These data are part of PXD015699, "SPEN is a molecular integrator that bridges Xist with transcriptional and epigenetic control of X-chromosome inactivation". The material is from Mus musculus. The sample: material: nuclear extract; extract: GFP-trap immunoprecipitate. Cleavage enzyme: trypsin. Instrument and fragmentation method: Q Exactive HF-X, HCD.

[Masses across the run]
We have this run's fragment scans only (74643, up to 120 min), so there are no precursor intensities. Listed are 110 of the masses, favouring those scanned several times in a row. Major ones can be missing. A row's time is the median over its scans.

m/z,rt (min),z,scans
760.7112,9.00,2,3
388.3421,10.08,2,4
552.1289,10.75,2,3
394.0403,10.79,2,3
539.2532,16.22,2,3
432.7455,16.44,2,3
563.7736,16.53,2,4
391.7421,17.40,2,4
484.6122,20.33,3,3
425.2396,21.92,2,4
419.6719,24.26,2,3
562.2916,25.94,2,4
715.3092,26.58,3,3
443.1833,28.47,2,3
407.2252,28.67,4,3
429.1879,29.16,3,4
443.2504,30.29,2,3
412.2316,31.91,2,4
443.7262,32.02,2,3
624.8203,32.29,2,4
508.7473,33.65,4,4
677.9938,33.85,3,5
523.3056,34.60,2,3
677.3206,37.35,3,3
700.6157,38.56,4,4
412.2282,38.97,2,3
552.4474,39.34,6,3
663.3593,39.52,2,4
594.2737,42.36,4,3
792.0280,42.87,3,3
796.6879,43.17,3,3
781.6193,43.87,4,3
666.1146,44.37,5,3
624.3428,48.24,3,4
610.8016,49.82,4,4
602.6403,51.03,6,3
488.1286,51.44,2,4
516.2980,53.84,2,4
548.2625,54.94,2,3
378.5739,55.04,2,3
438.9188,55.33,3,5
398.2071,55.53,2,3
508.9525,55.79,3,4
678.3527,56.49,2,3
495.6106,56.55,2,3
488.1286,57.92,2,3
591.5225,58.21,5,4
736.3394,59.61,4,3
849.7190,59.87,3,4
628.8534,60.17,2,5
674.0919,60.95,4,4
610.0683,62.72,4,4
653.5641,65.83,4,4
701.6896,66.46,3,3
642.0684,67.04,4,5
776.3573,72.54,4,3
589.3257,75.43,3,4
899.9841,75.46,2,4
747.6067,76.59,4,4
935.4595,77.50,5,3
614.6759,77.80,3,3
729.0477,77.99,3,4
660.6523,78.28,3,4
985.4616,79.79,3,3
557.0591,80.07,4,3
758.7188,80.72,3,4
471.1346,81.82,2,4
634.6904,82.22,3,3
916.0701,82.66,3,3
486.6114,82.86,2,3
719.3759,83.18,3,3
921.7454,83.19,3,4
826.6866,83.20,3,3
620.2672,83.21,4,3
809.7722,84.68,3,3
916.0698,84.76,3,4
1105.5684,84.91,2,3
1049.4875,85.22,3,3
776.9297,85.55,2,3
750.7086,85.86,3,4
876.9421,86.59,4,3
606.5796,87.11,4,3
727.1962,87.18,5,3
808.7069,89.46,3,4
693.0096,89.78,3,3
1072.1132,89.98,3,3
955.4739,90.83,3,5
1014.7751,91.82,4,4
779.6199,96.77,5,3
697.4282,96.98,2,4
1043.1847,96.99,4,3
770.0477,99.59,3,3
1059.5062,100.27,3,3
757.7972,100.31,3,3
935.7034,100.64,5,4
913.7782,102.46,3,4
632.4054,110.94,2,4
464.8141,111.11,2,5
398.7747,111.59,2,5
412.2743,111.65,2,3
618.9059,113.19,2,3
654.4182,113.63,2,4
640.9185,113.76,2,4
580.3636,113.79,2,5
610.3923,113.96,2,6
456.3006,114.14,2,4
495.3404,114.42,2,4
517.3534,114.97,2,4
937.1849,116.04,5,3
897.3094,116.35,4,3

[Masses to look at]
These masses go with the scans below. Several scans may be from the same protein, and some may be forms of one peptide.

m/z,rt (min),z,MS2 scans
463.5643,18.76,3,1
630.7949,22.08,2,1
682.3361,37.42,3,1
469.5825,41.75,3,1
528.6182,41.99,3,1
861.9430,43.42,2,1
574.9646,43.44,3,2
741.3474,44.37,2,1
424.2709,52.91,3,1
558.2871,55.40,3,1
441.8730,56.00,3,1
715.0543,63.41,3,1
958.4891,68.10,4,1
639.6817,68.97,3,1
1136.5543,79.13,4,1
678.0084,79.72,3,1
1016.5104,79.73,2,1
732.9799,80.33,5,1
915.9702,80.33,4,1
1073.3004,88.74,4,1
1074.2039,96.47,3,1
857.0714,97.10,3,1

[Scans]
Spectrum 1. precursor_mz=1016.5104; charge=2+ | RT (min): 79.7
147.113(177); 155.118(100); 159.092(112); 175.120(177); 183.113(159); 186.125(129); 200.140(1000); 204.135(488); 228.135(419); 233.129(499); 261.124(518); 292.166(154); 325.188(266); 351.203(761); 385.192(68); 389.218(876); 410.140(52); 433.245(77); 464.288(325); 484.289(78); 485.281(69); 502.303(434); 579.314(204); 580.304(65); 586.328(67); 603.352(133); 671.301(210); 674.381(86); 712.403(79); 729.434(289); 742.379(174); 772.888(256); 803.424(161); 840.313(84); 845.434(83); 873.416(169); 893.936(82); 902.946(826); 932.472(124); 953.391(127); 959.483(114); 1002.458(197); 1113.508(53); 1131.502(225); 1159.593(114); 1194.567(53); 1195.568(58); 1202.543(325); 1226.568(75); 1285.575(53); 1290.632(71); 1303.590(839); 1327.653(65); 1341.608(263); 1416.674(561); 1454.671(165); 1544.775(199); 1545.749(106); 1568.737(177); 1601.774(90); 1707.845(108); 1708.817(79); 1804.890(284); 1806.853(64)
Potential peptides:
1. NLPYKITAEEMYDIFGK (confidence 99%)
From: Splicing factor 3B subunit 6 (Sf3b6, P59708)
Fragment matches:
147.113(177) y1; 155.118(100) unknown; 159.092(112) unknown; 175.120(177) unknown; 183.113(159) unknown; 186.125(129) y2-H2O; 200.140(1000) a2; 204.135(488) y2; 228.135(419) b2; 233.129(499) PY-CO internal; 261.124(518) PY internal; 292.166(154) YK internal; 325.188(266) b3; 351.203(761) y3; 385.192(68) unknown; 389.218(876) PYK internal; 410.140(52) MYD internal; 433.245(77) unknown; 464.288(325) y4; 484.289(78) unknown; 485.281(69) unknown; 502.303(434) LPYK internal; 579.314(204) y5; 580.304(65) b10(2+); 586.328(67) unknown; 603.352(133) PYKIT internal; 671.301(210) unknown; 674.381(86) unknown; 712.403(79) b6-NH3; 729.434(289) b6; 742.379(174) y6; 772.888(256) y13(2+); 803.424(161) unknown; 840.313(84) unknown; 845.434(83) unknown; 873.416(169) y7; 893.936(82) y15-H2O(2+); 902.946(826) y15(2+); 932.472(124) unknown; 953.391(127) unknown; 959.483(114) y16(2+); 1002.458(197) y8; 1113.508(53) unknown; 1131.502(225) y9; 1159.593(114) b10; 1194.567(53) unknown; 1195.568(58) unknown; 1202.543(325) y10; 1226.568(75) unknown; 1285.575(53) y11-H2O; 1290.632(71) b11; 1303.590(839) y11; 1327.653(65) unknown; 1341.608(263) unknown; 1416.674(561) y12; 1454.671(165) unknown; 1544.775(199) y13; 1545.749(106) unknown; 1568.737(177) b13; 1601.774(90) unknown; 1707.845(108) y14; 1708.817(79) unknown; 1804.890(284) y15; 1806.853(64) unknown

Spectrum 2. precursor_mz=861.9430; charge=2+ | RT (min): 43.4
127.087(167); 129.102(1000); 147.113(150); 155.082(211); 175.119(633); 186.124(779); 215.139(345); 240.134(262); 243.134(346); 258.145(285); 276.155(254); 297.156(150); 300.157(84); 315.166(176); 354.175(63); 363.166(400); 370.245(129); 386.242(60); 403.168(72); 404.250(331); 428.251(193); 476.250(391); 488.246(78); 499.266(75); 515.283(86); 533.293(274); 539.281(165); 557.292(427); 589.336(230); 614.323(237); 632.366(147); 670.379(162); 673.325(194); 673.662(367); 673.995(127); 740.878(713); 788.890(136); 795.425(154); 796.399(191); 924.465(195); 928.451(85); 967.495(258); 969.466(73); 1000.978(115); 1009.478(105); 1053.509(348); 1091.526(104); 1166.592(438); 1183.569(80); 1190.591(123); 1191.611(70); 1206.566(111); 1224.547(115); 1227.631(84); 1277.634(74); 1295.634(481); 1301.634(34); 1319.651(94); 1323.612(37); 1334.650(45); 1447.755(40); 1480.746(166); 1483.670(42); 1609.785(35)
Potential peptides:
1. LEGKELEEYVEKEK (confidence 99%)
From: Cleavage and polyadenylation specificity factor subunit 2 (Cpsf2, O35218)
Fragment matches:
127.087(167) unknown; 129.102(1000) y1-H2O; 147.113(150) y1; 155.082(211) unknown; 175.119(633) unknown; 186.124(779) GK internal; 215.139(345) a2; 240.134(262) unknown; 243.134(346) b2; 258.145(285) y2-H2O; 276.155(254) y2; 297.156(150) EGK-H2O internal; 300.157(84) b3; 315.166(176) EGK internal; 354.175(63) unknown; 363.166(400) unknown; 370.245(129) unknown; 386.242(60) y3-H2O; 403.168(72) unknown; 404.250(331) y3; 428.251(193) b4; 476.250(391) unknown; 488.246(78) unknown; 499.266(75) unknown; 515.283(86) y4-H2O; 533.293(274) y4; 539.281(165) b5-H2O; 557.292(427) b5; 589.336(230) unknown; 614.323(237) unknown; 632.366(147) y5; 670.379(162) b6; 673.325(194) unknown; 673.662(367) unknown; 673.995(127) unknown; 740.878(713) y12(2+); 788.890(136) b13(2+); 795.425(154) y6; 796.399(191) y13-H2O(2+); 924.465(195) y7; 928.451(85) b8; 967.495(258) unknown; 969.466(73) unknown; 1000.978(115) unknown; 1009.478(105) unknown; 1053.509(348) y8; 1091.526(104) b9; 1166.592(438) y9; 1183.569(80) unknown; 1190.591(123) b10; 1191.611(70) unknown; 1206.566(111) unknown; 1224.547(115) unknown; 1227.631(84) unknown; 1277.634(74) y10-H2O; 1295.634(481) y10; 1301.634(34) b11-H2O; 1319.651(94) unknown; 1323.612(37) unknown; 1334.650(45) unknown; 1447.755(40) unknown; 1480.746(166) y12; 1483.670(42) unknown; 1609.785(35) y13

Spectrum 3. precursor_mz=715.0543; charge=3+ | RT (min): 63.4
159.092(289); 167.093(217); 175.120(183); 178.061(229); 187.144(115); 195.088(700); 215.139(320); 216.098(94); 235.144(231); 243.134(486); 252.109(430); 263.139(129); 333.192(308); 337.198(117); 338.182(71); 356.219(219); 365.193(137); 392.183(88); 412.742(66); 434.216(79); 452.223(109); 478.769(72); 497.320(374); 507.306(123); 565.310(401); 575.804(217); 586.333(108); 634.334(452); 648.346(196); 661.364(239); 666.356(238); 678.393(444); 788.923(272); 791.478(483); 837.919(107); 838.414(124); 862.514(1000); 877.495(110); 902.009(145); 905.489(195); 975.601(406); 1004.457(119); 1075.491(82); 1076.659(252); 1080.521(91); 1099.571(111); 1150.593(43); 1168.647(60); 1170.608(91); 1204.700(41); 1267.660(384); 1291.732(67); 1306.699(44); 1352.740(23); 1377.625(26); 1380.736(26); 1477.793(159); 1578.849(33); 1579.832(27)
Potential peptides:
1. GHGLSITPLPAGHMIGGTIWK (confidence 99%)
From: Cleavage and polyadenylation specificity factor subunit 2 (Cpsf2, O35218)
Fragment matches:
159.092(289) imm(W); 167.093(217) a2; 175.120(183) unknown; 178.061(229) unknown; 187.144(115) IT-CO internal; 195.088(700) b2; 215.139(320) IT internal; 216.098(94) GGT internal; 235.144(231) unknown; 243.134(486) unknown; 252.109(430) b3; 263.139(129) unknown; 333.192(308) y2; 337.198(117) a4; 338.182(71) unknown; 356.219(219) unknown; 365.193(137) b4; 392.183(88) unknown; 412.742(66) unknown; 434.216(79) b5-H2O; 452.223(109) b5; 478.769(72) unknown; 497.320(374) unknown; 507.306(123) unknown; 565.310(401) b6; 575.804(217) unknown; 586.333(108) y5-H2O; 634.334(452) y12(2+); 648.346(196) b7-H2O; 661.364(239) y6; 666.356(238) b7; 678.393(444) unknown; 788.923(272) unknown; 791.478(483) unknown; 837.919(107) unknown; 838.414(124) unknown; 862.514(1000) unknown; 877.495(110) unknown; 902.009(145) unknown; 905.489(195) y8; 975.601(406) unknown; 1004.457(119) unknown; 1075.491(82) unknown; 1076.659(252) unknown; 1080.521(91) unknown; 1099.571(111) y10; 1150.593(43) unknown; 1168.647(60) unknown; 1170.608(91) y11; 1204.700(41) unknown; 1267.660(384) y12; 1291.732(67) unknown; 1306.699(44) unknown; 1352.740(23) unknown; 1377.625(26) unknown; 1380.736(26) y13; 1477.793(159) y14; 1578.849(33) y15; 1579.832(27) unknown

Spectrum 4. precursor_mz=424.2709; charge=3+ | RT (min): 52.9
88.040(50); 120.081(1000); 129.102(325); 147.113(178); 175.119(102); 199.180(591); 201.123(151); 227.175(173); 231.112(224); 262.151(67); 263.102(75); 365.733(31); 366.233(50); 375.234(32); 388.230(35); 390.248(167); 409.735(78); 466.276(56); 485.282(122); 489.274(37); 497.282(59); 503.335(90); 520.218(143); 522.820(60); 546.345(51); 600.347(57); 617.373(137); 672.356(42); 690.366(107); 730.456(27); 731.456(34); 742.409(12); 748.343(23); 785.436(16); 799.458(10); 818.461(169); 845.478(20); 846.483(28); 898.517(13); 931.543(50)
Potential peptides:
1. ILLIKDESVLK (confidence 99%)
From: Zinc finger, C3H1-type containing (Zfc3h1, B2RT41)
Fragment matches:
88.040(50) imm(D); 120.081(1000) unknown; 129.102(325) y1-H2O; 147.113(178) y1; 175.119(102) unknown; 199.180(591) a2; 201.123(151) unknown; 227.175(173) b2; 231.112(224) unknown; 262.151(67) unknown; 263.102(75) unknown; 365.733(31) unknown; 366.233(50) unknown; 375.234(32) unknown; 388.230(35) unknown; 390.248(167) unknown; 409.735(78) y7(2+); 466.276(56) y8(2+); 485.282(122) unknown; 489.274(37) unknown; 497.282(59) unknown; 503.335(90) unknown; 520.218(143) unknown; 522.820(60) y9(2+); 546.345(51) unknown; 600.347(57) unknown; 617.373(137) unknown; 672.356(42) y6-H2O; 690.366(107) y6; 730.456(27) unknown; 731.456(34) unknown; 742.409(12) unknown; 748.343(23) unknown; 785.436(16) unknown; 799.458(10) unknown; 818.461(169) y7; 845.478(20) unknown; 846.483(28) unknown; 898.517(13) unknown; 931.543(50) y8

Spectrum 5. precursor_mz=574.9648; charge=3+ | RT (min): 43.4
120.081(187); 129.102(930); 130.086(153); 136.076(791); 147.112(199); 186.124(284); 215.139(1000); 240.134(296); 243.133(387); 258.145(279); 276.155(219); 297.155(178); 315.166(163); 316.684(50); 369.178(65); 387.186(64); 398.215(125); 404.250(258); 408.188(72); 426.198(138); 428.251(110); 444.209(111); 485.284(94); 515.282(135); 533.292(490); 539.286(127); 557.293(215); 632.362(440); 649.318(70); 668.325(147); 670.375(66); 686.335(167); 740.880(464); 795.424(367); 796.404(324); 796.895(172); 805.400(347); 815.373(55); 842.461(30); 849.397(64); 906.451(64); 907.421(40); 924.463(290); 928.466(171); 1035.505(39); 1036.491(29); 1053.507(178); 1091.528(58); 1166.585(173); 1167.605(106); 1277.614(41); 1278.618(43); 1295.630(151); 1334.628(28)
Same neutral mass as scan 2, in a different charge state and at about the same time. The peaks in common include that scan's y4, y5, y6, y7, y8, y9, y10 and y12(2+).
Potential peptides:
1. LEGKELEEYVEKEK (confidence 99%)
From: Cleavage and polyadenylation specificity factor subunit 2 (Cpsf2, O35218)
Fragment matches:
120.081(187) unknown; 129.102(930) y1-H2O; 130.086(153) y1-NH3; 136.076(791) imm(Y); 147.112(199) y1; 186.124(284) GK internal; 215.139(1000) a2; 240.134(296) unknown; 243.133(387) b2; 258.145(279) y2-H2O; 276.155(219) y2; 297.155(178) EGK-H2O internal; 315.166(163) EGK internal; 316.684(50) y5(2+); 369.178(65) EKE-H2O internal; 387.186(64) EKE internal; 398.215(125) y6(2+); 404.250(258) y3; 408.188(72) unknown; 426.198(138) unknown; 428.251(110) b4; 444.209(111) EGKE internal; 485.284(94) unknown; 515.282(135) y4-H2O; 533.292(490) y4; 539.286(127) b5-H2O; 557.293(215) b5; 632.362(440) y5; 649.318(70) unknown; 668.325(147) unknown; 670.375(66) b6; 686.335(167) unknown; 740.880(464) y12(2+); 795.424(367) y6; 796.404(324) y13-H2O(2+); 796.895(172) y13-NH3(2+); 805.400(347) y13(2+); 815.373(55) unknown; 842.461(30) unknown; 849.397(64) unknown; 906.451(64) y7-H2O; 907.421(40) unknown; 924.463(290) y7; 928.466(171) b8; 1035.505(39) y8-H2O; 1036.491(29) y8-NH3; 1053.507(178) y8; 1091.528(58) b9; 1166.585(173) y9; 1167.605(106) unknown; 1277.614(41) y10-H2O; 1278.618(43) y10-NH3; 1295.630(151) y10; 1334.628(28) unknown

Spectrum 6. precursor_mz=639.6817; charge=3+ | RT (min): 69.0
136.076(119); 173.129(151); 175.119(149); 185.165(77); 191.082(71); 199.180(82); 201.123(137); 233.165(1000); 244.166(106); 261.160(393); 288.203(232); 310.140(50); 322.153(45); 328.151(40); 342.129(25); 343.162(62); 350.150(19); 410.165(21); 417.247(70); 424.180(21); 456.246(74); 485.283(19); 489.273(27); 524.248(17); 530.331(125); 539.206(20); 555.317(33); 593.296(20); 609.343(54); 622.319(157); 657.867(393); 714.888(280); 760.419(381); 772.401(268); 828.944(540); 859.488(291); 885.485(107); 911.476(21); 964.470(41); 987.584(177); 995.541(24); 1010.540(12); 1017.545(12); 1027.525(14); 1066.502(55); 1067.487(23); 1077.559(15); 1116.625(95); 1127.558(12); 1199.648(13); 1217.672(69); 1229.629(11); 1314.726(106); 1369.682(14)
Potential peptides:
1. FLIDNPTEKVTEIELR (confidence 99%)
From: Cleavage and polyadenylation specificity factor subunit 2 (Cpsf2, O35218)
Fragment matches:
136.076(119) unknown; 173.129(151) VT-CO internal; 175.119(149) y1; 185.165(77) unknown; 191.082(71) unknown; 199.180(82) unknown; 201.123(137) VT internal; 233.165(1000) a2; 244.166(106) unknown; 261.160(393) b2; 288.203(232) y2; 310.140(50) PTE-H2O internal; 322.153(45) unknown; 328.151(40) PTE internal; 342.129(25) unknown; 343.162(62) IDN internal; 350.150(19) unknown; 410.165(21) unknown; 417.247(70) y3; 424.180(21) unknown; 456.246(74) LIDN internal; 485.283(19) unknown; 489.273(27) b4; 524.248(17) unknown; 530.331(125) y4; 539.206(20) unknown; 555.317(33) PTEKV internal; 593.296(20) unknown; 609.343(54) y10(2+); 622.319(157) unknown; 657.867(393) y11(2+); 714.888(280) y12(2+); 760.419(381) y6; 772.401(268) y13(2+); 828.944(540) y14(2+); 859.488(291) y7; 885.485(107) y15(2+); 911.476(21) unknown; 964.470(41) unknown; 987.584(177) y8; 995.541(24) unknown; 1010.540(12) unknown; 1017.545(12) unknown; 1027.525(14) unknown; 1066.502(55) unknown; 1067.487(23) unknown; 1077.559(15) unknown; 1116.625(95) y9; 1127.558(12) unknown; 1199.648(13) unknown; 1217.672(69) y10; 1229.629(11) unknown; 1314.726(106) y11; 1369.682(14) unknown

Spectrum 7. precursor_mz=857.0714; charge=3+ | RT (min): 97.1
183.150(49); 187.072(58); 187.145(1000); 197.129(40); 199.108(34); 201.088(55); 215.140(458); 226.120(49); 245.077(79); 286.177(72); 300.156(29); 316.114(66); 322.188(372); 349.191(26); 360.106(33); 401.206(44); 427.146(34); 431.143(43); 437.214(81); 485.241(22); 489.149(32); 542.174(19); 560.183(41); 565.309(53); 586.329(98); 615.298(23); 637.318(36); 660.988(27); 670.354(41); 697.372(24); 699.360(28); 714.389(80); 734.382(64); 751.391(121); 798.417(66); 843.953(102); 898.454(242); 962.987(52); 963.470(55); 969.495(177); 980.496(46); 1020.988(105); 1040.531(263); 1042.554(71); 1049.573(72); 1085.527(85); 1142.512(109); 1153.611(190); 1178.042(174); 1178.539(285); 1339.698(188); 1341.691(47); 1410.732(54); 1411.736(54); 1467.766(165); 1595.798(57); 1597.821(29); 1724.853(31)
Potential peptides:
1. TLADEDEAEQGAWLAAFWKDFR (confidence 99%)
From: RNA cytidine acetyltransferase (Nat10, Q8K224)
Fragment matches:
183.150(49) unknown; 187.072(58) AD internal; 187.145(1000) a2; 197.129(40) b2-H2O; 199.108(34) unknown; 201.088(55) EA internal; 215.140(458) b2; 226.120(49) unknown; 245.077(79) DE internal; 286.177(72) b3; 300.156(29) LAD internal; 316.114(66) ADE internal; 322.188(372) y2; 349.191(26) unknown; 360.106(33) DED internal; 401.206(44) b4; 427.146(34) unknown; 431.143(43) ADED internal; 437.214(81) y3; 485.241(22) unknown; 489.149(32) DEDE internal; 542.174(19) unknown; 560.183(41) unknown; 565.309(53) y4; 586.329(98) unknown; 615.298(23) unknown; 637.318(36) unknown; 660.988(27) unknown; 670.354(41) y10(2+); 697.372(24) unknown; 699.360(28) unknown; 714.389(80) unknown; 734.382(64) y12(2+); 751.391(121) y5; 798.417(66) y13(2+); 843.953(102) unknown; 898.454(242) y6; 962.987(52) y16(2+); 963.470(55) unknown; 969.495(177) y7; 980.496(46) unknown; 1020.988(105) unknown; 1040.531(263) y8; 1042.554(71) unknown; 1049.573(72) unknown; 1085.527(85) unknown; 1142.512(109) y19(2+); 1153.611(190) y9; 1178.042(174) y20(2+); 1178.539(285) y20(2+)+i; 1339.698(188) y10; 1341.691(47) unknown; 1410.732(54) y11; 1411.736(54) y11+i; 1467.766(165) y12; 1595.798(57) y13; 1597.821(29) unknown; 1724.853(31) y14

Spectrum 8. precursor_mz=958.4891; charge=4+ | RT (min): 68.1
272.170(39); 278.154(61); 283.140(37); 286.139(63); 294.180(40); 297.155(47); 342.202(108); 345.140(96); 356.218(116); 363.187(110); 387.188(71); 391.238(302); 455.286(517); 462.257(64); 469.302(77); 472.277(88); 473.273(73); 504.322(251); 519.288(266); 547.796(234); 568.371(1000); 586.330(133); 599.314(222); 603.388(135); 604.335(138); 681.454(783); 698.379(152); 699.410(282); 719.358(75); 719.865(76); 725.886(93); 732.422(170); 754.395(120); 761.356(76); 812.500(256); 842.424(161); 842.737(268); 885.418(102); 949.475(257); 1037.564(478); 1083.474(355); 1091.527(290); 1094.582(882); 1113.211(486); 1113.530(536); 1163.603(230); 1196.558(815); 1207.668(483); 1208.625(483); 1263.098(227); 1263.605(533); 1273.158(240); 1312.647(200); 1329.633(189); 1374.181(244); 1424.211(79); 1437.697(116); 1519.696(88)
Potential peptides:
1. YRYQDEEVLPPEHISPQVTNEVLGPELVHVSEK (confidence 90%)
From: Disks large homolog 1 (Dlg1, Q811D0)
Fragment matches:
272.170(39) unknown; 278.154(61) unknown; 283.140(37) unknown; 286.139(63) unknown; 294.180(40) unknown; 297.155(47) unknown; 342.202(108) EVL internal; 345.140(96) TNE internal; 356.218(116) unknown; 363.187(110) y3; 387.188(71) unknown; 391.238(302) unknown; 455.286(517) unknown; 462.257(64) y4; 469.302(77) unknown; 472.277(88) unknown; 473.273(73) unknown; 504.322(251) unknown; 519.288(266) y9(2+); 547.796(234) y10(2+); 568.371(1000) unknown; 586.330(133) unknown; 599.314(222) y5; 603.388(135) unknown; 604.335(138) y11(2+); 681.454(783) unknown; 698.379(152) y6; 699.410(282) unknown; 719.358(75) unknown; 719.865(76) unknown; 725.886(93) unknown; 732.422(170) unknown; 754.395(120) unknown; 761.356(76) unknown; 812.500(256) unknown; 842.424(161) unknown; 842.737(268) unknown; 885.418(102) b14(2+); 949.475(257) unknown; 1037.564(478) y9; 1083.474(355) b8; 1091.527(290) unknown; 1094.582(882) y10; 1113.211(486) unknown; 1113.530(536) unknown; 1163.603(230) unknown; 1196.558(815) b9; 1207.668(483) y11; 1208.625(483) unknown; 1263.098(227) b21(2+); 1263.605(533) b21(2+)+i; 1273.158(240) unknown; 1312.647(200) b22(2+); 1329.633(189) unknown; 1374.181(244) unknown; 1424.211(79) unknown; 1437.697(116) b25-NH3(2+); 1519.696(88) b12

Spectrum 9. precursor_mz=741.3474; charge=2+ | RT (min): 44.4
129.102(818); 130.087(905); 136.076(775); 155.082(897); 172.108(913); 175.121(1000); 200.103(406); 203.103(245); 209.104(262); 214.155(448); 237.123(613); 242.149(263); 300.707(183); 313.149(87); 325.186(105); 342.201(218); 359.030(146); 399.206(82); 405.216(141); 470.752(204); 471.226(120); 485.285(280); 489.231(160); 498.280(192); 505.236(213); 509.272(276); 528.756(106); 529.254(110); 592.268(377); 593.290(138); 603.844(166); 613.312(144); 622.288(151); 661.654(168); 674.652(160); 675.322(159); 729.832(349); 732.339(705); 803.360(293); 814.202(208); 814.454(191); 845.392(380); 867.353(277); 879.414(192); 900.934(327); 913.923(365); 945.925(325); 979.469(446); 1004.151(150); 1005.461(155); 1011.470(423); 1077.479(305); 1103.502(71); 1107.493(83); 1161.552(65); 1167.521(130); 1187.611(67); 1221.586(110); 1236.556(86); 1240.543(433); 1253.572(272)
Potential peptides:
1. QLYTMTMDVHSR (confidence 99%)
From: RNA cytidine acetyltransferase (Nat10, Q8K224)
Fragment matches:
129.102(818) unknown; 130.087(905) unknown; 136.076(775) imm(Y); 155.082(897) unknown; 172.108(913) unknown; 175.121(1000) y1; 200.103(406) unknown; 203.103(245) unknown; 209.104(262) unknown; 214.155(448) a2; 237.123(613) unknown; 242.149(263) b2; 300.707(183) unknown; 313.149(87) unknown; 325.186(105) unknown; 342.201(218) unknown; 359.030(146) unknown; 399.206(82) y3; 405.216(141) b3; 470.752(204) unknown; 471.226(120) unknown; 485.285(280) unknown; 489.231(160) b4-NH3; 498.280(192) y4; 505.236(213) unknown; 509.272(276) unknown; 528.756(106) unknown; 529.254(110) unknown; 592.268(377) unknown; 593.290(138) unknown; 603.844(166) unknown; 613.312(144) y5; 622.288(151) unknown; 661.654(168) unknown; 674.652(160) unknown; 675.322(159) unknown; 729.832(349) unknown; 732.339(705) p-H2O(2+); 803.360(293) unknown; 814.202(208) unknown; 814.454(191) unknown; 845.392(380) y7; 867.353(277) unknown; 879.414(192) unknown; 900.934(327) unknown; 913.923(365) unknown; 945.925(325) unknown; 979.469(446) unknown; 1004.151(150) unknown; 1005.461(155) unknown; 1011.470(423) unknown; 1077.479(305) y9; 1103.502(71) unknown; 1107.493(83) unknown; 1161.552(65) unknown; 1167.521(130) unknown; 1187.611(67) unknown; 1221.586(110) unknown; 1236.556(86) unknown; 1240.543(433) y10; 1253.572(272) unknown

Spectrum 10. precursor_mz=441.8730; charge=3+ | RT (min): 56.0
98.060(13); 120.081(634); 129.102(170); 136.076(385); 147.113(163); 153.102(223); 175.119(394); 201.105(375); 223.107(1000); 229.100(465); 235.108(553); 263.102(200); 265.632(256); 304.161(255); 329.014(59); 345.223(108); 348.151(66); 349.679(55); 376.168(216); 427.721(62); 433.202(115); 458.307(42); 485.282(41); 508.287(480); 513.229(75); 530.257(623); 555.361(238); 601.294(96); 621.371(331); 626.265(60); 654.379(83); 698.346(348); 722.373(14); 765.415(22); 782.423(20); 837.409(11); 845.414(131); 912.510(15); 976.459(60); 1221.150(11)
Potential peptides:
1. SYPMFPAPEER (confidence 99%)
From: Cleavage and polyadenylation specificity factor subunit 2 (Cpsf2, O35218)
Fragment matches:
98.060(13) unknown; 120.081(634) imm(F); 129.102(170) unknown; 136.076(385) imm(Y); 147.113(163) unknown; 153.102(223) unknown; 175.119(394) y1; 201.105(375) PM-CO internal; 223.107(1000) a2; 229.100(465) PM internal; 235.108(553) unknown; 263.102(200) unknown; 265.632(256) y4(2+); 304.161(255) y2; 329.014(59) unknown; 345.223(108) unknown; 348.151(66) unknown; 349.679(55) y6(2+); 376.168(216) PMF internal; 427.721(62) unknown; 433.202(115) y3; 458.307(42) unknown; 485.282(41) unknown; 508.287(480) unknown; 513.229(75) y4-NH3; 530.257(623) y4; 555.361(238) unknown; 601.294(96) y5; 621.371(331) unknown; 626.265(60) b5; 654.379(83) unknown; 698.346(348) y6; 722.373(14) unknown; 765.415(22) unknown; 782.423(20) unknown; 837.409(11) unknown; 845.414(131) y7; 912.510(15) unknown; 976.459(60) y8; 1221.150(11) unknown

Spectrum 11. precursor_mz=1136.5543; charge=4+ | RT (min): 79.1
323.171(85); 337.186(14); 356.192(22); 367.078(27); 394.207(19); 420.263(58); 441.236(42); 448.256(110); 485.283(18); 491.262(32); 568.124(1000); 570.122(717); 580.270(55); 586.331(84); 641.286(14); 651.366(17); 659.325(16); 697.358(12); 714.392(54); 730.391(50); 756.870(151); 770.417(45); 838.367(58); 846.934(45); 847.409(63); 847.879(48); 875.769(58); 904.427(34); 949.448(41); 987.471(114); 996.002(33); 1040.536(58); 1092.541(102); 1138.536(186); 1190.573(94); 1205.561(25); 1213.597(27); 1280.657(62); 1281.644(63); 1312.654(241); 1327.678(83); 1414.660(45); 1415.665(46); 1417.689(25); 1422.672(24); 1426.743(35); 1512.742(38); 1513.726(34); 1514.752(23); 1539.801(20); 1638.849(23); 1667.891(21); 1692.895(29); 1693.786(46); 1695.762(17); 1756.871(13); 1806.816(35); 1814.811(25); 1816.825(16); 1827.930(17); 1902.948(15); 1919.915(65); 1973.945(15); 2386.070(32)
Potential peptides:
1. SLFGEDEKELGEETEIIPTLEPLPPHEVPGHQSVFM[+15.9949]NEPR (confidence 60%)
From: Cleavage and polyadenylation specificity factor subunit 2 (Cpsf2, O35218), if the peptide is right
Fragment matches:
323.171(85) unknown; 337.186(14) unknown; 356.192(22) unknown; 367.078(27) unknown; 394.207(19) unknown; 420.263(58) unknown; 441.236(42) unknown; 448.256(110) unknown; 485.283(18) unknown; 491.262(32) unknown; 568.124(1000) unknown; 570.122(717) unknown; 580.270(55) unknown; 586.331(84) unknown; 641.286(14) unknown; 651.366(17) unknown; 659.325(16) unknown; 697.358(12) unknown; 714.392(54) unknown; 730.391(50) unknown; 756.870(151) unknown; 770.417(45) unknown; 838.367(58) b15-H2O(2+); 846.934(45) unknown; 847.409(63) unknown; 847.879(48) unknown; 875.769(58) unknown; 904.427(34) unknown; 949.448(41) unknown; 987.471(114) y17(2+); 996.002(33) unknown; 1040.536(58) unknown; 1092.541(102) y19(2+); 1138.536(186) unknown; 1190.573(94) unknown; 1205.561(25) b11; 1213.597(27) y21(2+); 1280.657(62) y23-CH4SO(2+); 1281.644(63) unknown; 1312.654(241) y23(2+); 1327.678(83) unknown; 1414.660(45) y12; 1415.665(46) y12+i; 1417.689(25) unknown; 1422.672(24) unknown; 1426.743(35) unknown; 1512.742(38) unknown; 1513.726(34) y13; 1514.752(23) unknown; 1539.801(20) unknown; 1638.849(23) unknown; 1667.891(21) unknown; 1692.895(29) unknown; 1693.786(46) unknown; 1695.762(17) unknown; 1756.871(13) unknown; 1806.816(35) b16; 1814.811(25) unknown; 1816.825(16) unknown; 1827.930(17) unknown; 1902.948(15) unknown; 1919.915(65) b17; 1973.945(15) y17; 2386.070(32) unknown

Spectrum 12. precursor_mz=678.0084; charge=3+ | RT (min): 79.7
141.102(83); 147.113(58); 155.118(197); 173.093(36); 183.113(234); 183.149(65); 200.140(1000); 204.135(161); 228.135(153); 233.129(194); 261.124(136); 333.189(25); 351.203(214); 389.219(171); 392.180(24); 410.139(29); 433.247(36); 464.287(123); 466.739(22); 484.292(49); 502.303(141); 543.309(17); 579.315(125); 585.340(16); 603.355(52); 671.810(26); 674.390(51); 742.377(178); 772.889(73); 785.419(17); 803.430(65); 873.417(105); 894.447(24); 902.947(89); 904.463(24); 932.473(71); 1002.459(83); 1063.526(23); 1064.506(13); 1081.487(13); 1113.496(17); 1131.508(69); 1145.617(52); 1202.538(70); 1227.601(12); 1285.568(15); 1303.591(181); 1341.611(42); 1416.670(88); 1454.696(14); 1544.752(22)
The same neutral mass as scan 1, in a different charge state and at about the same time. The peaks in common include scan 1's y7, y8, y9, y10, y11, y12, y13(2+) and y15(2+).
Potential peptides:
1. NLPYKITAEEMYDIFGK (confidence 99%)
From: Splicing factor 3B subunit 6 (Sf3b6, P59708)
Fragment matches:
141.102(83) unknown; 147.113(58) y1; 155.118(197) unknown; 173.093(36) TA internal; 183.113(234) unknown; 183.149(65) unknown; 200.140(1000) a2; 204.135(161) y2; 228.135(153) b2; 233.129(194) PY-CO internal; 261.124(136) PY internal; 333.189(25) unknown; 351.203(214) y3; 389.219(171) PYK internal; 392.180(24) YDI internal; 410.139(29) MYD internal; 433.247(36) unknown; 464.287(123) y4; 466.739(22) unknown; 484.292(49) unknown; 502.303(141) LPYK internal; 543.309(17) unknown; 579.315(125) y5; 585.340(16) unknown; 603.355(52) PYKIT internal; 671.810(26) unknown; 674.390(51) PYKITA internal; 742.377(178) y6; 772.889(73) y13(2+); 785.419(17) unknown; 803.430(65) unknown; 873.417(105) y7; 894.447(24) unknown; 902.947(89) y15(2+); 904.463(24) unknown; 932.473(71) unknown; 1002.459(83) y8; 1063.526(23) unknown; 1064.506(13) unknown; 1081.487(13) unknown; 1113.496(17) y9-H2O; 1131.508(69) y9; 1145.617(52) unknown; 1202.538(70) y10; 1227.601(12) unknown; 1285.568(15) y11-H2O; 1303.591(181) y11; 1341.611(42) unknown; 1416.670(88) y12; 1454.696(14) unknown; 1544.752(22) unknown

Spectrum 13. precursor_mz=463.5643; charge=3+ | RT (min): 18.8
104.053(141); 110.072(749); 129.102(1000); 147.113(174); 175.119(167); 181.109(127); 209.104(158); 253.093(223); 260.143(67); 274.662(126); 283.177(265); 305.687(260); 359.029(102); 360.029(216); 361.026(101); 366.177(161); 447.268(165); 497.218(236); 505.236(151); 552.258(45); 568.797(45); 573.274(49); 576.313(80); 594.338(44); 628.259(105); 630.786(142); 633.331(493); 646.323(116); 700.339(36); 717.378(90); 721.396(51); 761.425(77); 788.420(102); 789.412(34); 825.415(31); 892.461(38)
Potential peptides:
1. HDLMMKGEGSRK (confidence 99%)
From: Cleavage and polyadenylation specificity factor subunit 2 (Cpsf2, O35218)
Fragment matches:
104.053(141) imm(M); 110.072(749) imm(H); 129.102(1000) y1-H2O; 147.113(174) y1; 175.119(167) unknown; 181.109(127) unknown; 209.104(158) unknown; 253.093(223) b2; 260.143(67) MK internal; 274.662(126) unknown; 283.177(265) unknown; 305.687(260) unknown; 359.029(102) unknown; 360.029(216) unknown; 361.026(101) unknown; 366.177(161) b3; 447.268(165) y4; 497.218(236) b4; 505.236(151) unknown; 552.258(45) unknown; 568.797(45) y10(2+); 573.274(49) unknown; 576.313(80) y5; 594.338(44) unknown; 628.259(105) b5; 630.786(142) unknown; 633.331(493) y6; 646.323(116) unknown; 700.339(36) unknown; 717.378(90) unknown; 721.396(51) unknown; 761.425(77) y7; 788.420(102) unknown; 789.412(34) unknown; 825.415(31) unknown; 892.461(38) y8

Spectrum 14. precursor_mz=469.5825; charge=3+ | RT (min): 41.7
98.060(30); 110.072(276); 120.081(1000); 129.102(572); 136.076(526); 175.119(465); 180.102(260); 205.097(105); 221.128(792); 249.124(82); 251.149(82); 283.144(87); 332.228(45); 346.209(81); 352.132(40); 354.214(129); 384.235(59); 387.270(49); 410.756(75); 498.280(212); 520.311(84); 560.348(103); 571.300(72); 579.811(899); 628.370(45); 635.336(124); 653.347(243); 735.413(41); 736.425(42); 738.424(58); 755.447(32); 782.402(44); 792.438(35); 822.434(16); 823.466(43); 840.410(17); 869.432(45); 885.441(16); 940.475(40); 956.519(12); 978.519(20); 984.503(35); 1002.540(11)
Potential peptides:
1. TFYWREHLVR (confidence 99%)
From: Zinc finger protein 444 (Zfp444, Q3TDV8)
Fragment matches:
98.060(30) unknown; 110.072(276) imm(H); 120.081(1000) imm(F); 129.102(572) unknown; 136.076(526) imm(Y); 175.119(465) y1; 180.102(260) unknown; 205.097(105) unknown; 221.128(792) a2; 249.124(82) b2; 251.149(82) HL internal; 283.144(87) unknown; 332.228(45) unknown; 346.209(81) unknown; 352.132(40) unknown; 354.214(129) unknown; 384.235(59) unknown; 387.270(49) y3; 410.756(75) unknown; 498.280(212) y7(2+); 520.311(84) unknown; 560.348(103) unknown; 571.300(72) y8-NH3(2+); 579.811(899) y8(2+); 628.370(45) unknown; 635.336(124) unknown; 653.347(243) y9(2+); 735.413(41) unknown; 736.425(42) unknown; 738.424(58) unknown; 755.447(32) unknown; 782.402(44) unknown; 792.438(35) unknown; 822.434(16) unknown; 823.466(43) unknown; 840.410(17) unknown; 869.432(45) unknown; 885.441(16) unknown; 940.475(40) unknown; 956.519(12) unknown; 978.519(20) y7-NH3; 984.503(35) unknown; 1002.540(11) unknown
Probably mixed in: LM[+15.9949]GFASFDSTKGK (3+), giving y3 332.228, y5 520.311, y6 635.336, y7 782.402, y8 869.432, y9 940.475

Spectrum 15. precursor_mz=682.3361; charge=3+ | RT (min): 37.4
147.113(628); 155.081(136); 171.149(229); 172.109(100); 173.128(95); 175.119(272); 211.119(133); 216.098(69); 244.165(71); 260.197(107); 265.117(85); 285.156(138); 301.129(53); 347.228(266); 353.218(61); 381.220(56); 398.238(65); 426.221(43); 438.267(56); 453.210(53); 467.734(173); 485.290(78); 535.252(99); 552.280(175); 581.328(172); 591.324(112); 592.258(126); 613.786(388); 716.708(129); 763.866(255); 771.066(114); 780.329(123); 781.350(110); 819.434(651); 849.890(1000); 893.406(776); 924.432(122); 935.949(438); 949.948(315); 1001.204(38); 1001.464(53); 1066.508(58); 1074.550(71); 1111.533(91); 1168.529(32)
Potential peptides:
1. ARVTYIDYEGRSDGDSIK (confidence 90%)
From: Cleavage and polyadenylation specificity factor subunit 2 (Cpsf2, O35218)
Fragment matches:
147.113(628) y1; 155.081(136) unknown; 171.149(229) unknown; 172.109(100) unknown; 173.128(95) unknown; 175.119(272) unknown; 211.119(133) b2-NH3; 216.098(69) unknown; 244.165(71) unknown; 260.197(107) y2; 265.117(85) TY internal; 285.156(138) unknown; 301.129(53) unknown; 347.228(266) y3; 353.218(61) unknown; 381.220(56) unknown; 398.238(65) unknown; 426.221(43) unknown; 438.267(56) unknown; 453.210(53) unknown; 467.734(173) y9(2+); 485.290(78) unknown; 535.252(99) unknown; 552.280(175) unknown; 581.328(172) unknown; 591.324(112) b5; 592.258(126) unknown; 613.786(388) y11(2+); 716.708(129) unknown; 763.866(255) b13(2+); 771.066(114) unknown; 780.329(123) unknown; 781.350(110) unknown; 819.434(651) b7; 849.890(1000) b15(2+); 893.406(776) b16(2+); 924.432(122) unknown; 935.949(438) unknown; 949.948(315) b17(2+); 1001.204(38) unknown; 1001.464(53) unknown; 1066.508(58) unknown; 1074.550(71) unknown; 1111.533(91) b9; 1168.529(32) unknown

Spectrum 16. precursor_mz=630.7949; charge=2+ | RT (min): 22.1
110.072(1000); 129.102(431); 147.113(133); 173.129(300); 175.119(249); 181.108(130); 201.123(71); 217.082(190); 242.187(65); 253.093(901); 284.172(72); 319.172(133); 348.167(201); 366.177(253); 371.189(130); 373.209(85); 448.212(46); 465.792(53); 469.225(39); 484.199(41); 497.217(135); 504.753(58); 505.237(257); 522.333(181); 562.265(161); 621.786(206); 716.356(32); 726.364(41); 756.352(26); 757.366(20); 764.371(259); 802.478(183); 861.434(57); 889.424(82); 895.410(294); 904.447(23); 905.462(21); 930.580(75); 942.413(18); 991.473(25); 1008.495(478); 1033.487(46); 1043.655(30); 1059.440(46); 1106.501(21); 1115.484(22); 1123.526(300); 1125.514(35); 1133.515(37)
Relative to scan 13, this peptide measures about 128.10 Da lighter. Shared peaks include scan 13's b2, b3 and b4. Shifted by that mass, divided by the ion's charge: scan 13's y4 to 319.172 (y3 here), y5 to 448.212 (y4 here), y6 to 505.237 (y5 here), y8 to 764.371 (y7 here), y10(2+) to 504.753 (y9(2+) here).
Potential peptides:
1. HDLMMKGEGSR (confidence 99%)
From: Cleavage and polyadenylation specificity factor subunit 2 (Cpsf2, O35218)
Fragment matches:
110.072(1000) imm(H); 129.102(431) unknown; 147.113(133) unknown; 173.129(300) unknown; 175.119(249) y1; 181.108(130) unknown; 201.123(71) unknown; 217.082(190) unknown; 242.187(65) unknown; 253.093(901) b2; 284.172(72) unknown; 319.172(133) y3; 348.167(201) b3-H2O; 366.177(253) b3; 371.189(130) unknown; 373.209(85) unknown; 448.212(46) y4; 465.792(53) unknown; 469.225(39) a4; 484.199(41) unknown; 497.217(135) b4; 504.753(58) y9(2+); 505.237(257) y5; 522.333(181) unknown; 562.265(161) y10(2+); 621.786(206) p-H2O(2+); 716.356(32) unknown; 726.364(41) unknown; 756.352(26) b6; 757.366(20) unknown; 764.371(259) y7; 802.478(183) unknown; 861.434(57) unknown; 889.424(82) unknown; 895.410(294) y8; 904.447(23) unknown; 905.462(21) unknown; 930.580(75) unknown; 942.413(18) b8; 991.473(25) y9-NH3; 1008.495(478) y9; 1033.487(46) unknown; 1043.655(30) unknown; 1059.440(46) unknown; 1106.501(21) y10-NH3; 1115.484(22) unknown; 1123.526(300) y10; 1125.514(35) unknown; 1133.515(37) unknown

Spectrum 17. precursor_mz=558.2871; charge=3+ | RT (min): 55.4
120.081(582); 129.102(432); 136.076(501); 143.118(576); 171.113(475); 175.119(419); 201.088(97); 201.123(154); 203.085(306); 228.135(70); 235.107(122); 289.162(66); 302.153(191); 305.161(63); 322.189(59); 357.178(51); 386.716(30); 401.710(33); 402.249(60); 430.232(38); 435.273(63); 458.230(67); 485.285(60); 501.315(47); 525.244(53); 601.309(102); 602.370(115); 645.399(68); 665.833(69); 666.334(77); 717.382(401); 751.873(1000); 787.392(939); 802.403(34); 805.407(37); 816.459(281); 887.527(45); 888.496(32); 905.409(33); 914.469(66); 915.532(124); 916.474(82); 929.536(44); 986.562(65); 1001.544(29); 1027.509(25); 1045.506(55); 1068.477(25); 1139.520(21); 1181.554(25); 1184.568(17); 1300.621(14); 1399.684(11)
Potential peptides:
1. VAATEREFGNYLFR (confidence 99%)
From: Inactive peptidyl-prolyl cis-trans isomerase FKBP6 (Fkbp6, Q91XW8)
Fragment matches:
120.081(582) imm(F); 129.102(432) unknown; 136.076(501) imm(Y); 143.118(576) a2; 171.113(475) b2; 175.119(419) y1; 201.088(97) unknown; 201.123(154) unknown; 203.085(306) unknown; 228.135(70) unknown; 235.107(122) unknown; 289.162(66) unknown; 302.153(191) unknown; 305.161(63) y2-NH3; 322.189(59) y2; 357.178(51) unknown; 386.716(30) unknown; 401.710(33) unknown; 402.249(60) unknown; 430.232(38) unknown; 435.273(63) y3; 458.230(67) unknown; 485.285(60) unknown; 501.315(47) unknown; 525.244(53) unknown; 601.309(102) y9(2+); 602.370(115) unknown; 645.399(68) unknown; 665.833(69) y10(2+); 666.334(77) y10(2+)+i; 717.382(401) unknown; 751.873(1000) y12(2+); 787.392(939) y13(2+); 802.403(34) unknown; 805.407(37) unknown; 816.459(281) unknown; 887.527(45) unknown; 888.496(32) unknown; 905.409(33) unknown; 914.469(66) unknown; 915.532(124) unknown; 916.474(82) y7; 929.536(44) unknown; 986.562(65) unknown; 1001.544(29) unknown; 1027.509(25) y8-H2O; 1045.506(55) y8; 1068.477(25) unknown; 1139.520(21) unknown; 1181.554(25) unknown; 1184.568(17) unknown; 1300.621(14) unknown; 1399.684(11) unknown

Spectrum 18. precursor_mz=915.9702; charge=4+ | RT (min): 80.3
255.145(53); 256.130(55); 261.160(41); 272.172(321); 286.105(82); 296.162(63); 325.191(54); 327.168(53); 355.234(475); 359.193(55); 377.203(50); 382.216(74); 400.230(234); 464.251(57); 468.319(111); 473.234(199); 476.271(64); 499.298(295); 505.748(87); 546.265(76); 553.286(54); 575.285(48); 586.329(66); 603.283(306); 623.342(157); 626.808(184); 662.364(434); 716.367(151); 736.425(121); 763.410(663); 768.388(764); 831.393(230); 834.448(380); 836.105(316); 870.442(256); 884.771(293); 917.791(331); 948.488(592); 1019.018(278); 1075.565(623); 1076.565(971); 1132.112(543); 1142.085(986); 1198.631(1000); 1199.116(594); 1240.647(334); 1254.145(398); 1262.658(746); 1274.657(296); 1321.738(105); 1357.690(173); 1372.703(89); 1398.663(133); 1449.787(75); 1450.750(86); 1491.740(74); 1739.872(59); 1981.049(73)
Potential peptides:
1. REIHLNGCSLEMLSRPSLLITDSFNATYVQPR (confidence 90%)
From: Cleavage and polyadenylation specificity factor subunit 2 (Cpsf2, O35218)
Fragment matches:
255.145(53) b6(3+); 256.130(55) unknown; 261.160(41) unknown; 272.172(321) y2; 286.105(82) unknown; 296.162(63) unknown; 325.191(54) b5(2+); 327.168(53) unknown; 355.234(475) unknown; 359.193(55) unknown; 377.203(50) unknown; 382.216(74) b6(2+); 400.230(234) y3; 464.251(57) unknown; 468.319(111) unknown; 473.234(199) unknown; 476.271(64) unknown; 499.298(295) y4; 505.748(87) b9(2+); 546.265(76) unknown; 553.286(54) b10-H2O(2+); 575.285(48) unknown; 586.329(66) unknown; 603.283(306) unknown; 623.342(157) unknown; 626.808(184) b11(2+); 662.364(434) y5; 716.367(151) unknown; 736.425(121) unknown; 763.410(663) unknown; 768.388(764) unknown; 831.393(230) unknown; 834.448(380) y7; 836.105(316) unknown; 870.442(256) b15(2+); 884.771(293) unknown; 917.791(331) unknown; 948.488(592) y8; 1019.018(278) b18(2+); 1075.565(623) b19(2+); 1076.565(971) unknown; 1132.112(543) b20(2+); 1142.085(986) unknown; 1198.631(1000) unknown; 1199.116(594) unknown; 1240.647(334) unknown; 1254.145(398) unknown; 1262.658(746) unknown; 1274.657(296) b23-H2O(2+); 1321.738(105) unknown; 1357.690(173) unknown; 1372.703(89) unknown; 1398.663(133) y12; 1449.787(75) unknown; 1450.750(86) unknown; 1491.740(74) b27-NH3(2+); 1739.872(59) b15; 1981.049(73) unknown

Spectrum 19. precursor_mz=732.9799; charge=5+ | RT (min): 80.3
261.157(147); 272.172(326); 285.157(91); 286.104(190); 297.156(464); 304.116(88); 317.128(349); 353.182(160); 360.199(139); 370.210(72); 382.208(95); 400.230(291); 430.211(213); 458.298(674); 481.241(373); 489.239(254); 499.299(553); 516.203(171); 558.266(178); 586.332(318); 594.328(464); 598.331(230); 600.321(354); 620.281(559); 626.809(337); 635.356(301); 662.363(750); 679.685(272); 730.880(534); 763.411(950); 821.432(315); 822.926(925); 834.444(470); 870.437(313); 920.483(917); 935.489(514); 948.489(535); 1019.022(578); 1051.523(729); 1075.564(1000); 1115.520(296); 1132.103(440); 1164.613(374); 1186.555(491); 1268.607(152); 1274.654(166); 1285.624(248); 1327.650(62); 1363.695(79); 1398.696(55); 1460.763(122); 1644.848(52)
The same neutral mass as scan 18, in a different charge state and at about the same time. Recurring here: scan 18's b19(2+), b20(2+), y2, y3, y4, y5, y7 and y8.
Potential peptides:
1. REIHLNGCSLEMLSRPSLLITDSFNATYVQPR (confidence 90%)
From: Cleavage and polyadenylation specificity factor subunit 2 (Cpsf2, O35218)
Fragment matches:
261.157(147) unknown; 272.172(326) y2; 285.157(91) LNG internal; 286.104(190) TDS-H2O internal; 297.156(464) unknown; 304.116(88) TDS internal; 317.128(349) unknown; 353.182(160) unknown; 360.199(139) unknown; 370.210(72) unknown; 382.208(95) unknown; 400.230(291) y3; 430.211(213) unknown; 458.298(674) unknown; 481.241(373) unknown; 489.239(254) unknown; 499.299(553) y4; 516.203(171) unknown; 558.266(178) unknown; 586.332(318) unknown; 594.328(464) unknown; 598.331(230) unknown; 600.321(354) unknown; 620.281(559) unknown; 626.809(337) b11(2+); 635.356(301) unknown; 662.363(750) y5; 679.685(272) b18(3+); 730.880(534) unknown; 763.411(950) unknown; 821.432(315) unknown; 822.926(925) unknown; 834.444(470) y7; 870.437(313) b15(2+); 920.483(917) unknown; 935.489(514) unknown; 948.489(535) y8; 1019.022(578) b18(2+); 1051.523(729) unknown; 1075.564(1000) b19(2+); 1115.520(296) unknown; 1132.103(440) b20(2+); 1164.613(374) unknown; 1186.555(491) unknown; 1268.607(152) unknown; 1274.654(166) b23-H2O(2+); 1285.624(248) unknown; 1327.650(62) unknown; 1363.695(79) unknown; 1398.696(55) unknown; 1460.763(122) unknown; 1644.848(52) unknown

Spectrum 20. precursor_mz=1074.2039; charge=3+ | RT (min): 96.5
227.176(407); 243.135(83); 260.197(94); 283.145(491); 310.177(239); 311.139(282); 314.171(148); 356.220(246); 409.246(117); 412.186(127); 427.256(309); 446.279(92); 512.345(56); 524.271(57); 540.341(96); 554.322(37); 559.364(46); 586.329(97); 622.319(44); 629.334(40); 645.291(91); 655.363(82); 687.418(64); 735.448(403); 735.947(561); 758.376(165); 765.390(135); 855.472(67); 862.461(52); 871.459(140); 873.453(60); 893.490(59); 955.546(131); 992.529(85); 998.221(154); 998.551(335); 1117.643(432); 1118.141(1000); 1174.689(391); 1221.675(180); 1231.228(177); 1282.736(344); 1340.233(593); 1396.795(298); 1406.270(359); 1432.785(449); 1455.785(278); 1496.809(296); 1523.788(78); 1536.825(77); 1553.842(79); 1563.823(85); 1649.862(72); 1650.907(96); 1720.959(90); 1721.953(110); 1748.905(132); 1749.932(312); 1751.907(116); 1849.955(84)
Potential peptides:
1. YFTSETDDIANLEASVLENPSHVQLWLK picked at isotope +1 (confidence 90%)
From: Zinc finger, C3H1-type containing (Zfc3h1, B2RT41)
Fragment matches:
227.176(407) unknown; 243.135(83) unknown; 260.197(94) y2; 283.145(491) a2; 310.177(239) unknown; 311.139(282) b2; 314.171(148) unknown; 356.220(246) unknown; 409.246(117) unknown; 412.186(127) b3; 427.256(309) unknown; 446.279(92) y3; 512.345(56) unknown; 524.271(57) unknown; 540.341(96) unknown; 554.322(37) y9(2+); 559.364(46) y4; 586.329(97) unknown; 622.319(44) unknown; 629.334(40) unknown; 645.291(91) unknown; 655.363(82) unknown; 687.418(64) y5; 735.448(403) unknown; 735.947(561) unknown; 758.376(165) unknown; 765.390(135) unknown; 855.472(67) unknown; 862.461(52) unknown; 871.459(140) unknown; 873.453(60) unknown; 893.490(59) unknown; 955.546(131) unknown; 992.529(85) unknown; 998.221(154) unknown; 998.551(335) unknown; 1117.643(432) unknown; 1118.141(1000) unknown; 1174.689(391) unknown; 1221.675(180) y10; 1231.228(177) unknown; 1282.736(344) unknown; 1340.233(593) unknown; 1396.795(298) unknown; 1406.270(359) unknown; 1432.785(449) unknown; 1455.785(278) unknown; 1496.809(296) unknown; 1523.788(78) unknown; 1536.825(77) unknown; 1553.842(79) unknown; 1563.823(85) unknown; 1649.862(72) unknown; 1650.907(96) unknown; 1720.959(90) y15; 1721.953(110) y15+i; 1748.905(132) unknown; 1749.932(312) unknown; 1751.907(116) unknown; 1849.955(84) y16

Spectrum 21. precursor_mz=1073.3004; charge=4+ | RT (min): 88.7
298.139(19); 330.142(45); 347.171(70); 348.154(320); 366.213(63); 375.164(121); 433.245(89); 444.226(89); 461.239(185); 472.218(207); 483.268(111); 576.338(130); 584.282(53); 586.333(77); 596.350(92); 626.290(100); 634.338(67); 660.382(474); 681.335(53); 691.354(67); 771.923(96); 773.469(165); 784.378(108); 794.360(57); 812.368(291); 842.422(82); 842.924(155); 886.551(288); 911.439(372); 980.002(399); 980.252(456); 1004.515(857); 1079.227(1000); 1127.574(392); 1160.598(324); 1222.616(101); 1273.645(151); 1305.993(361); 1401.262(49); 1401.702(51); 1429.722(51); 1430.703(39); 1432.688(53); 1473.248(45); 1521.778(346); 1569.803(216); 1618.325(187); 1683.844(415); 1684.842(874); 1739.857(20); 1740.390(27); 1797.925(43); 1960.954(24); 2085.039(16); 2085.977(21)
Potential peptides:
1. YGGPPPGWVGSPPPSGSEVYIGRLPQDVYEHQLIPLFQR (confidence 90%)
From: Dead end protein homolog 1 (Dnd1, Q6VY05)
Fragment matches:
298.139(19) unknown; 330.142(45) unknown; 347.171(70) a4; 348.154(320) unknown; 366.213(63) unknown; 375.164(121) b4; 433.245(89) VYIG internal; 444.226(89) unknown; 461.239(185) unknown; 472.218(207) b5; 483.268(111) unknown; 576.338(130) y9(2+); 584.282(53) PGWVGS internal; 586.333(77) unknown; 596.350(92) unknown; 626.290(100) b7; 634.338(67) unknown; 660.382(474) y5; 681.335(53) unknown; 691.354(67) unknown; 771.923(96) y12(2+); 773.469(165) y6; 784.378(108) a8; 794.360(57) b8-H2O; 812.368(291) b8; 842.422(82) unknown; 842.924(155) unknown; 886.551(288) y7; 911.439(372) b9; 980.002(399) unknown; 980.252(456) unknown; 1004.515(857) unknown; 1079.227(1000) y28(3+); 1127.574(392) unknown; 1160.598(324) unknown; 1222.616(101) unknown; 1273.645(151) y34(3+); 1305.993(361) y35(3+); 1401.262(49) unknown; 1401.702(51) unknown; 1429.722(51) unknown; 1430.703(39) unknown; 1432.688(53) unknown; 1473.248(45) unknown; 1521.778(346) unknown; 1569.803(216) y27(2+); 1618.325(187) y28(2+); 1683.844(415) unknown; 1684.842(874) unknown; 1739.857(20) unknown; 1740.390(27) unknown; 1797.925(43) unknown; 1960.954(24) unknown; 2085.039(16) unknown; 2085.977(21) unknown

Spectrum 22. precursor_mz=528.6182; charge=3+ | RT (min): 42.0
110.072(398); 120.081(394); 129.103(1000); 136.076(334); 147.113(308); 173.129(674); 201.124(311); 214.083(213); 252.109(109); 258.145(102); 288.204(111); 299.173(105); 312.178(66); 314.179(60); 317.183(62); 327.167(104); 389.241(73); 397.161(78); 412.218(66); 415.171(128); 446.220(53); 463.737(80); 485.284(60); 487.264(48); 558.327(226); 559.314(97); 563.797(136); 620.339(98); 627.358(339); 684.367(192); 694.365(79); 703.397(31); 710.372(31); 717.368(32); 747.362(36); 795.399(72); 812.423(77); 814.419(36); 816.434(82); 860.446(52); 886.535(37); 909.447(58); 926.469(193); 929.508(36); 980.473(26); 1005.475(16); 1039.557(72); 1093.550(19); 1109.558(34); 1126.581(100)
Potential peptides:
1. GSSIISLNQGTHIEK (confidence 99%)
From: Reduced expression 2 (Rex2, A2AWF2)
Fragment matches:
110.072(398) imm(H); 120.081(394) unknown; 129.103(1000) y1-H2O; 136.076(334) unknown; 147.113(308) y1; 173.129(674) unknown; 201.124(311) unknown; 214.083(213) b3-H2O; 252.109(109) unknown; 258.145(102) y2-H2O; 288.204(111) unknown; 299.173(105) unknown; 312.178(66) unknown; 314.179(60) y5(2+); 317.183(62) unknown; 327.167(104) b4-H2O; 389.241(73) y3; 397.161(78) unknown; 412.218(66) unknown; 415.171(128) unknown; 446.220(53) unknown; 463.737(80) y8(2+); 485.284(60) unknown; 487.264(48) unknown; 558.327(226) unknown; 559.314(97) unknown; 563.797(136) y10(2+); 620.339(98) y11(2+); 627.358(339) y5; 684.367(192) y6; 694.365(79) unknown; 703.397(31) unknown; 710.372(31) b14-H2O(2+); 717.368(32) unknown; 747.362(36) unknown; 795.399(72) y7-NH3; 812.423(77) y7; 814.419(36) unknown; 816.434(82) unknown; 860.446(52) unknown; 886.535(37) unknown; 909.447(58) y8-NH3; 926.469(193) y8; 929.508(36) unknown; 980.473(26) unknown; 1005.475(16) unknown; 1039.557(72) y9; 1093.550(19) unknown; 1109.558(34) y10-NH3; 1126.581(100) y10

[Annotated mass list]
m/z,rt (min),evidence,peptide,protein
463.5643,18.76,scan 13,HDLMMKGEGSRK,Cpsf2
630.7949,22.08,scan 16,HDLMMKGEGSR,Cpsf2
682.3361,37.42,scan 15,ARVTYIDYEGRSDGDSIK,Cpsf2
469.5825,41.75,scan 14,TFYWREHLVR,Zfp444
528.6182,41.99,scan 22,GSSIISLNQGTHIEK,Rex2
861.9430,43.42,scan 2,LEGKELEEYVEKEK,Cpsf2
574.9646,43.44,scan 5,LEGKELEEYVEKEK,Cpsf2
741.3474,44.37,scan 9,QLYTMTMDVHSR,Nat10
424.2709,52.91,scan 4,ILLIKDESVLK,Zfc3h1
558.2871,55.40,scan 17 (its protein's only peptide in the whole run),VAATEREFGNYLFR,Fkbp6 (rests on one peptide)
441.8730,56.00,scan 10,SYPMFPAPEER,Cpsf2
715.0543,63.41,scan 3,GHGLSITPLPAGHMIGGTIWK,Cpsf2
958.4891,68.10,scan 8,YRYQDEEVLPPEHISPQVTNEVLGPELVHVSEK,Dlg1
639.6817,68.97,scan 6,FLIDNPTEKVTEIELR,Cpsf2
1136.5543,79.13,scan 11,SLFGEDEKELGEETEIIPTLEPLPPHEVPGHQSVFM[+15.9949]NEPR (uncertain),"Cpsf2, if the peptide is right"
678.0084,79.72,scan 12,NLPYKITAEEMYDIFGK,Sf3b6
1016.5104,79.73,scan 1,NLPYKITAEEMYDIFGK,Sf3b6
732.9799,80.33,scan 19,REIHLNGCSLEMLSRPSLLITDSFNATYVQPR,Cpsf2
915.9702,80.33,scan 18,REIHLNGCSLEMLSRPSLLITDSFNATYVQPR,Cpsf2
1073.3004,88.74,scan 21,YGGPPPGWVGSPPPSGSEVYIGRLPQDVYEHQLIPLFQR,Dnd1
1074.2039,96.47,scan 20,YFTSETDDIANLEASVLENPSHVQLWLK picked at isotope +1,Zfc3h1
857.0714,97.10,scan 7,TLADEDEAEQGAWLAAFWKDFR,Nat10

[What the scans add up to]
- Scans 2, 3, 5, 6, 10, 13, 15, 16, 18 and 19: 8 peptides of Cleavage and polyadenylation specificity factor subunit 2 (Cpsf2, O35218). These scans cover residues 141-161, 180-211, 367-382, 387-400, 439-450, 460-470 and 533-550 of its 782 residues. Scan 11 may belong here too.
- Scans 4 and 20: 2 peptides of Zinc finger, C3H1-type containing (Zfc3h1, B2RT41). These scans cover residues 841-851 and 1342-1369 of its 1992 residues.
- Scans 7 and 9: 2 peptides of RNA cytidine acetyltransferase (Nat10, Q8K224). These scans cover residues 159-170 and 751-772 of its 1024 residues.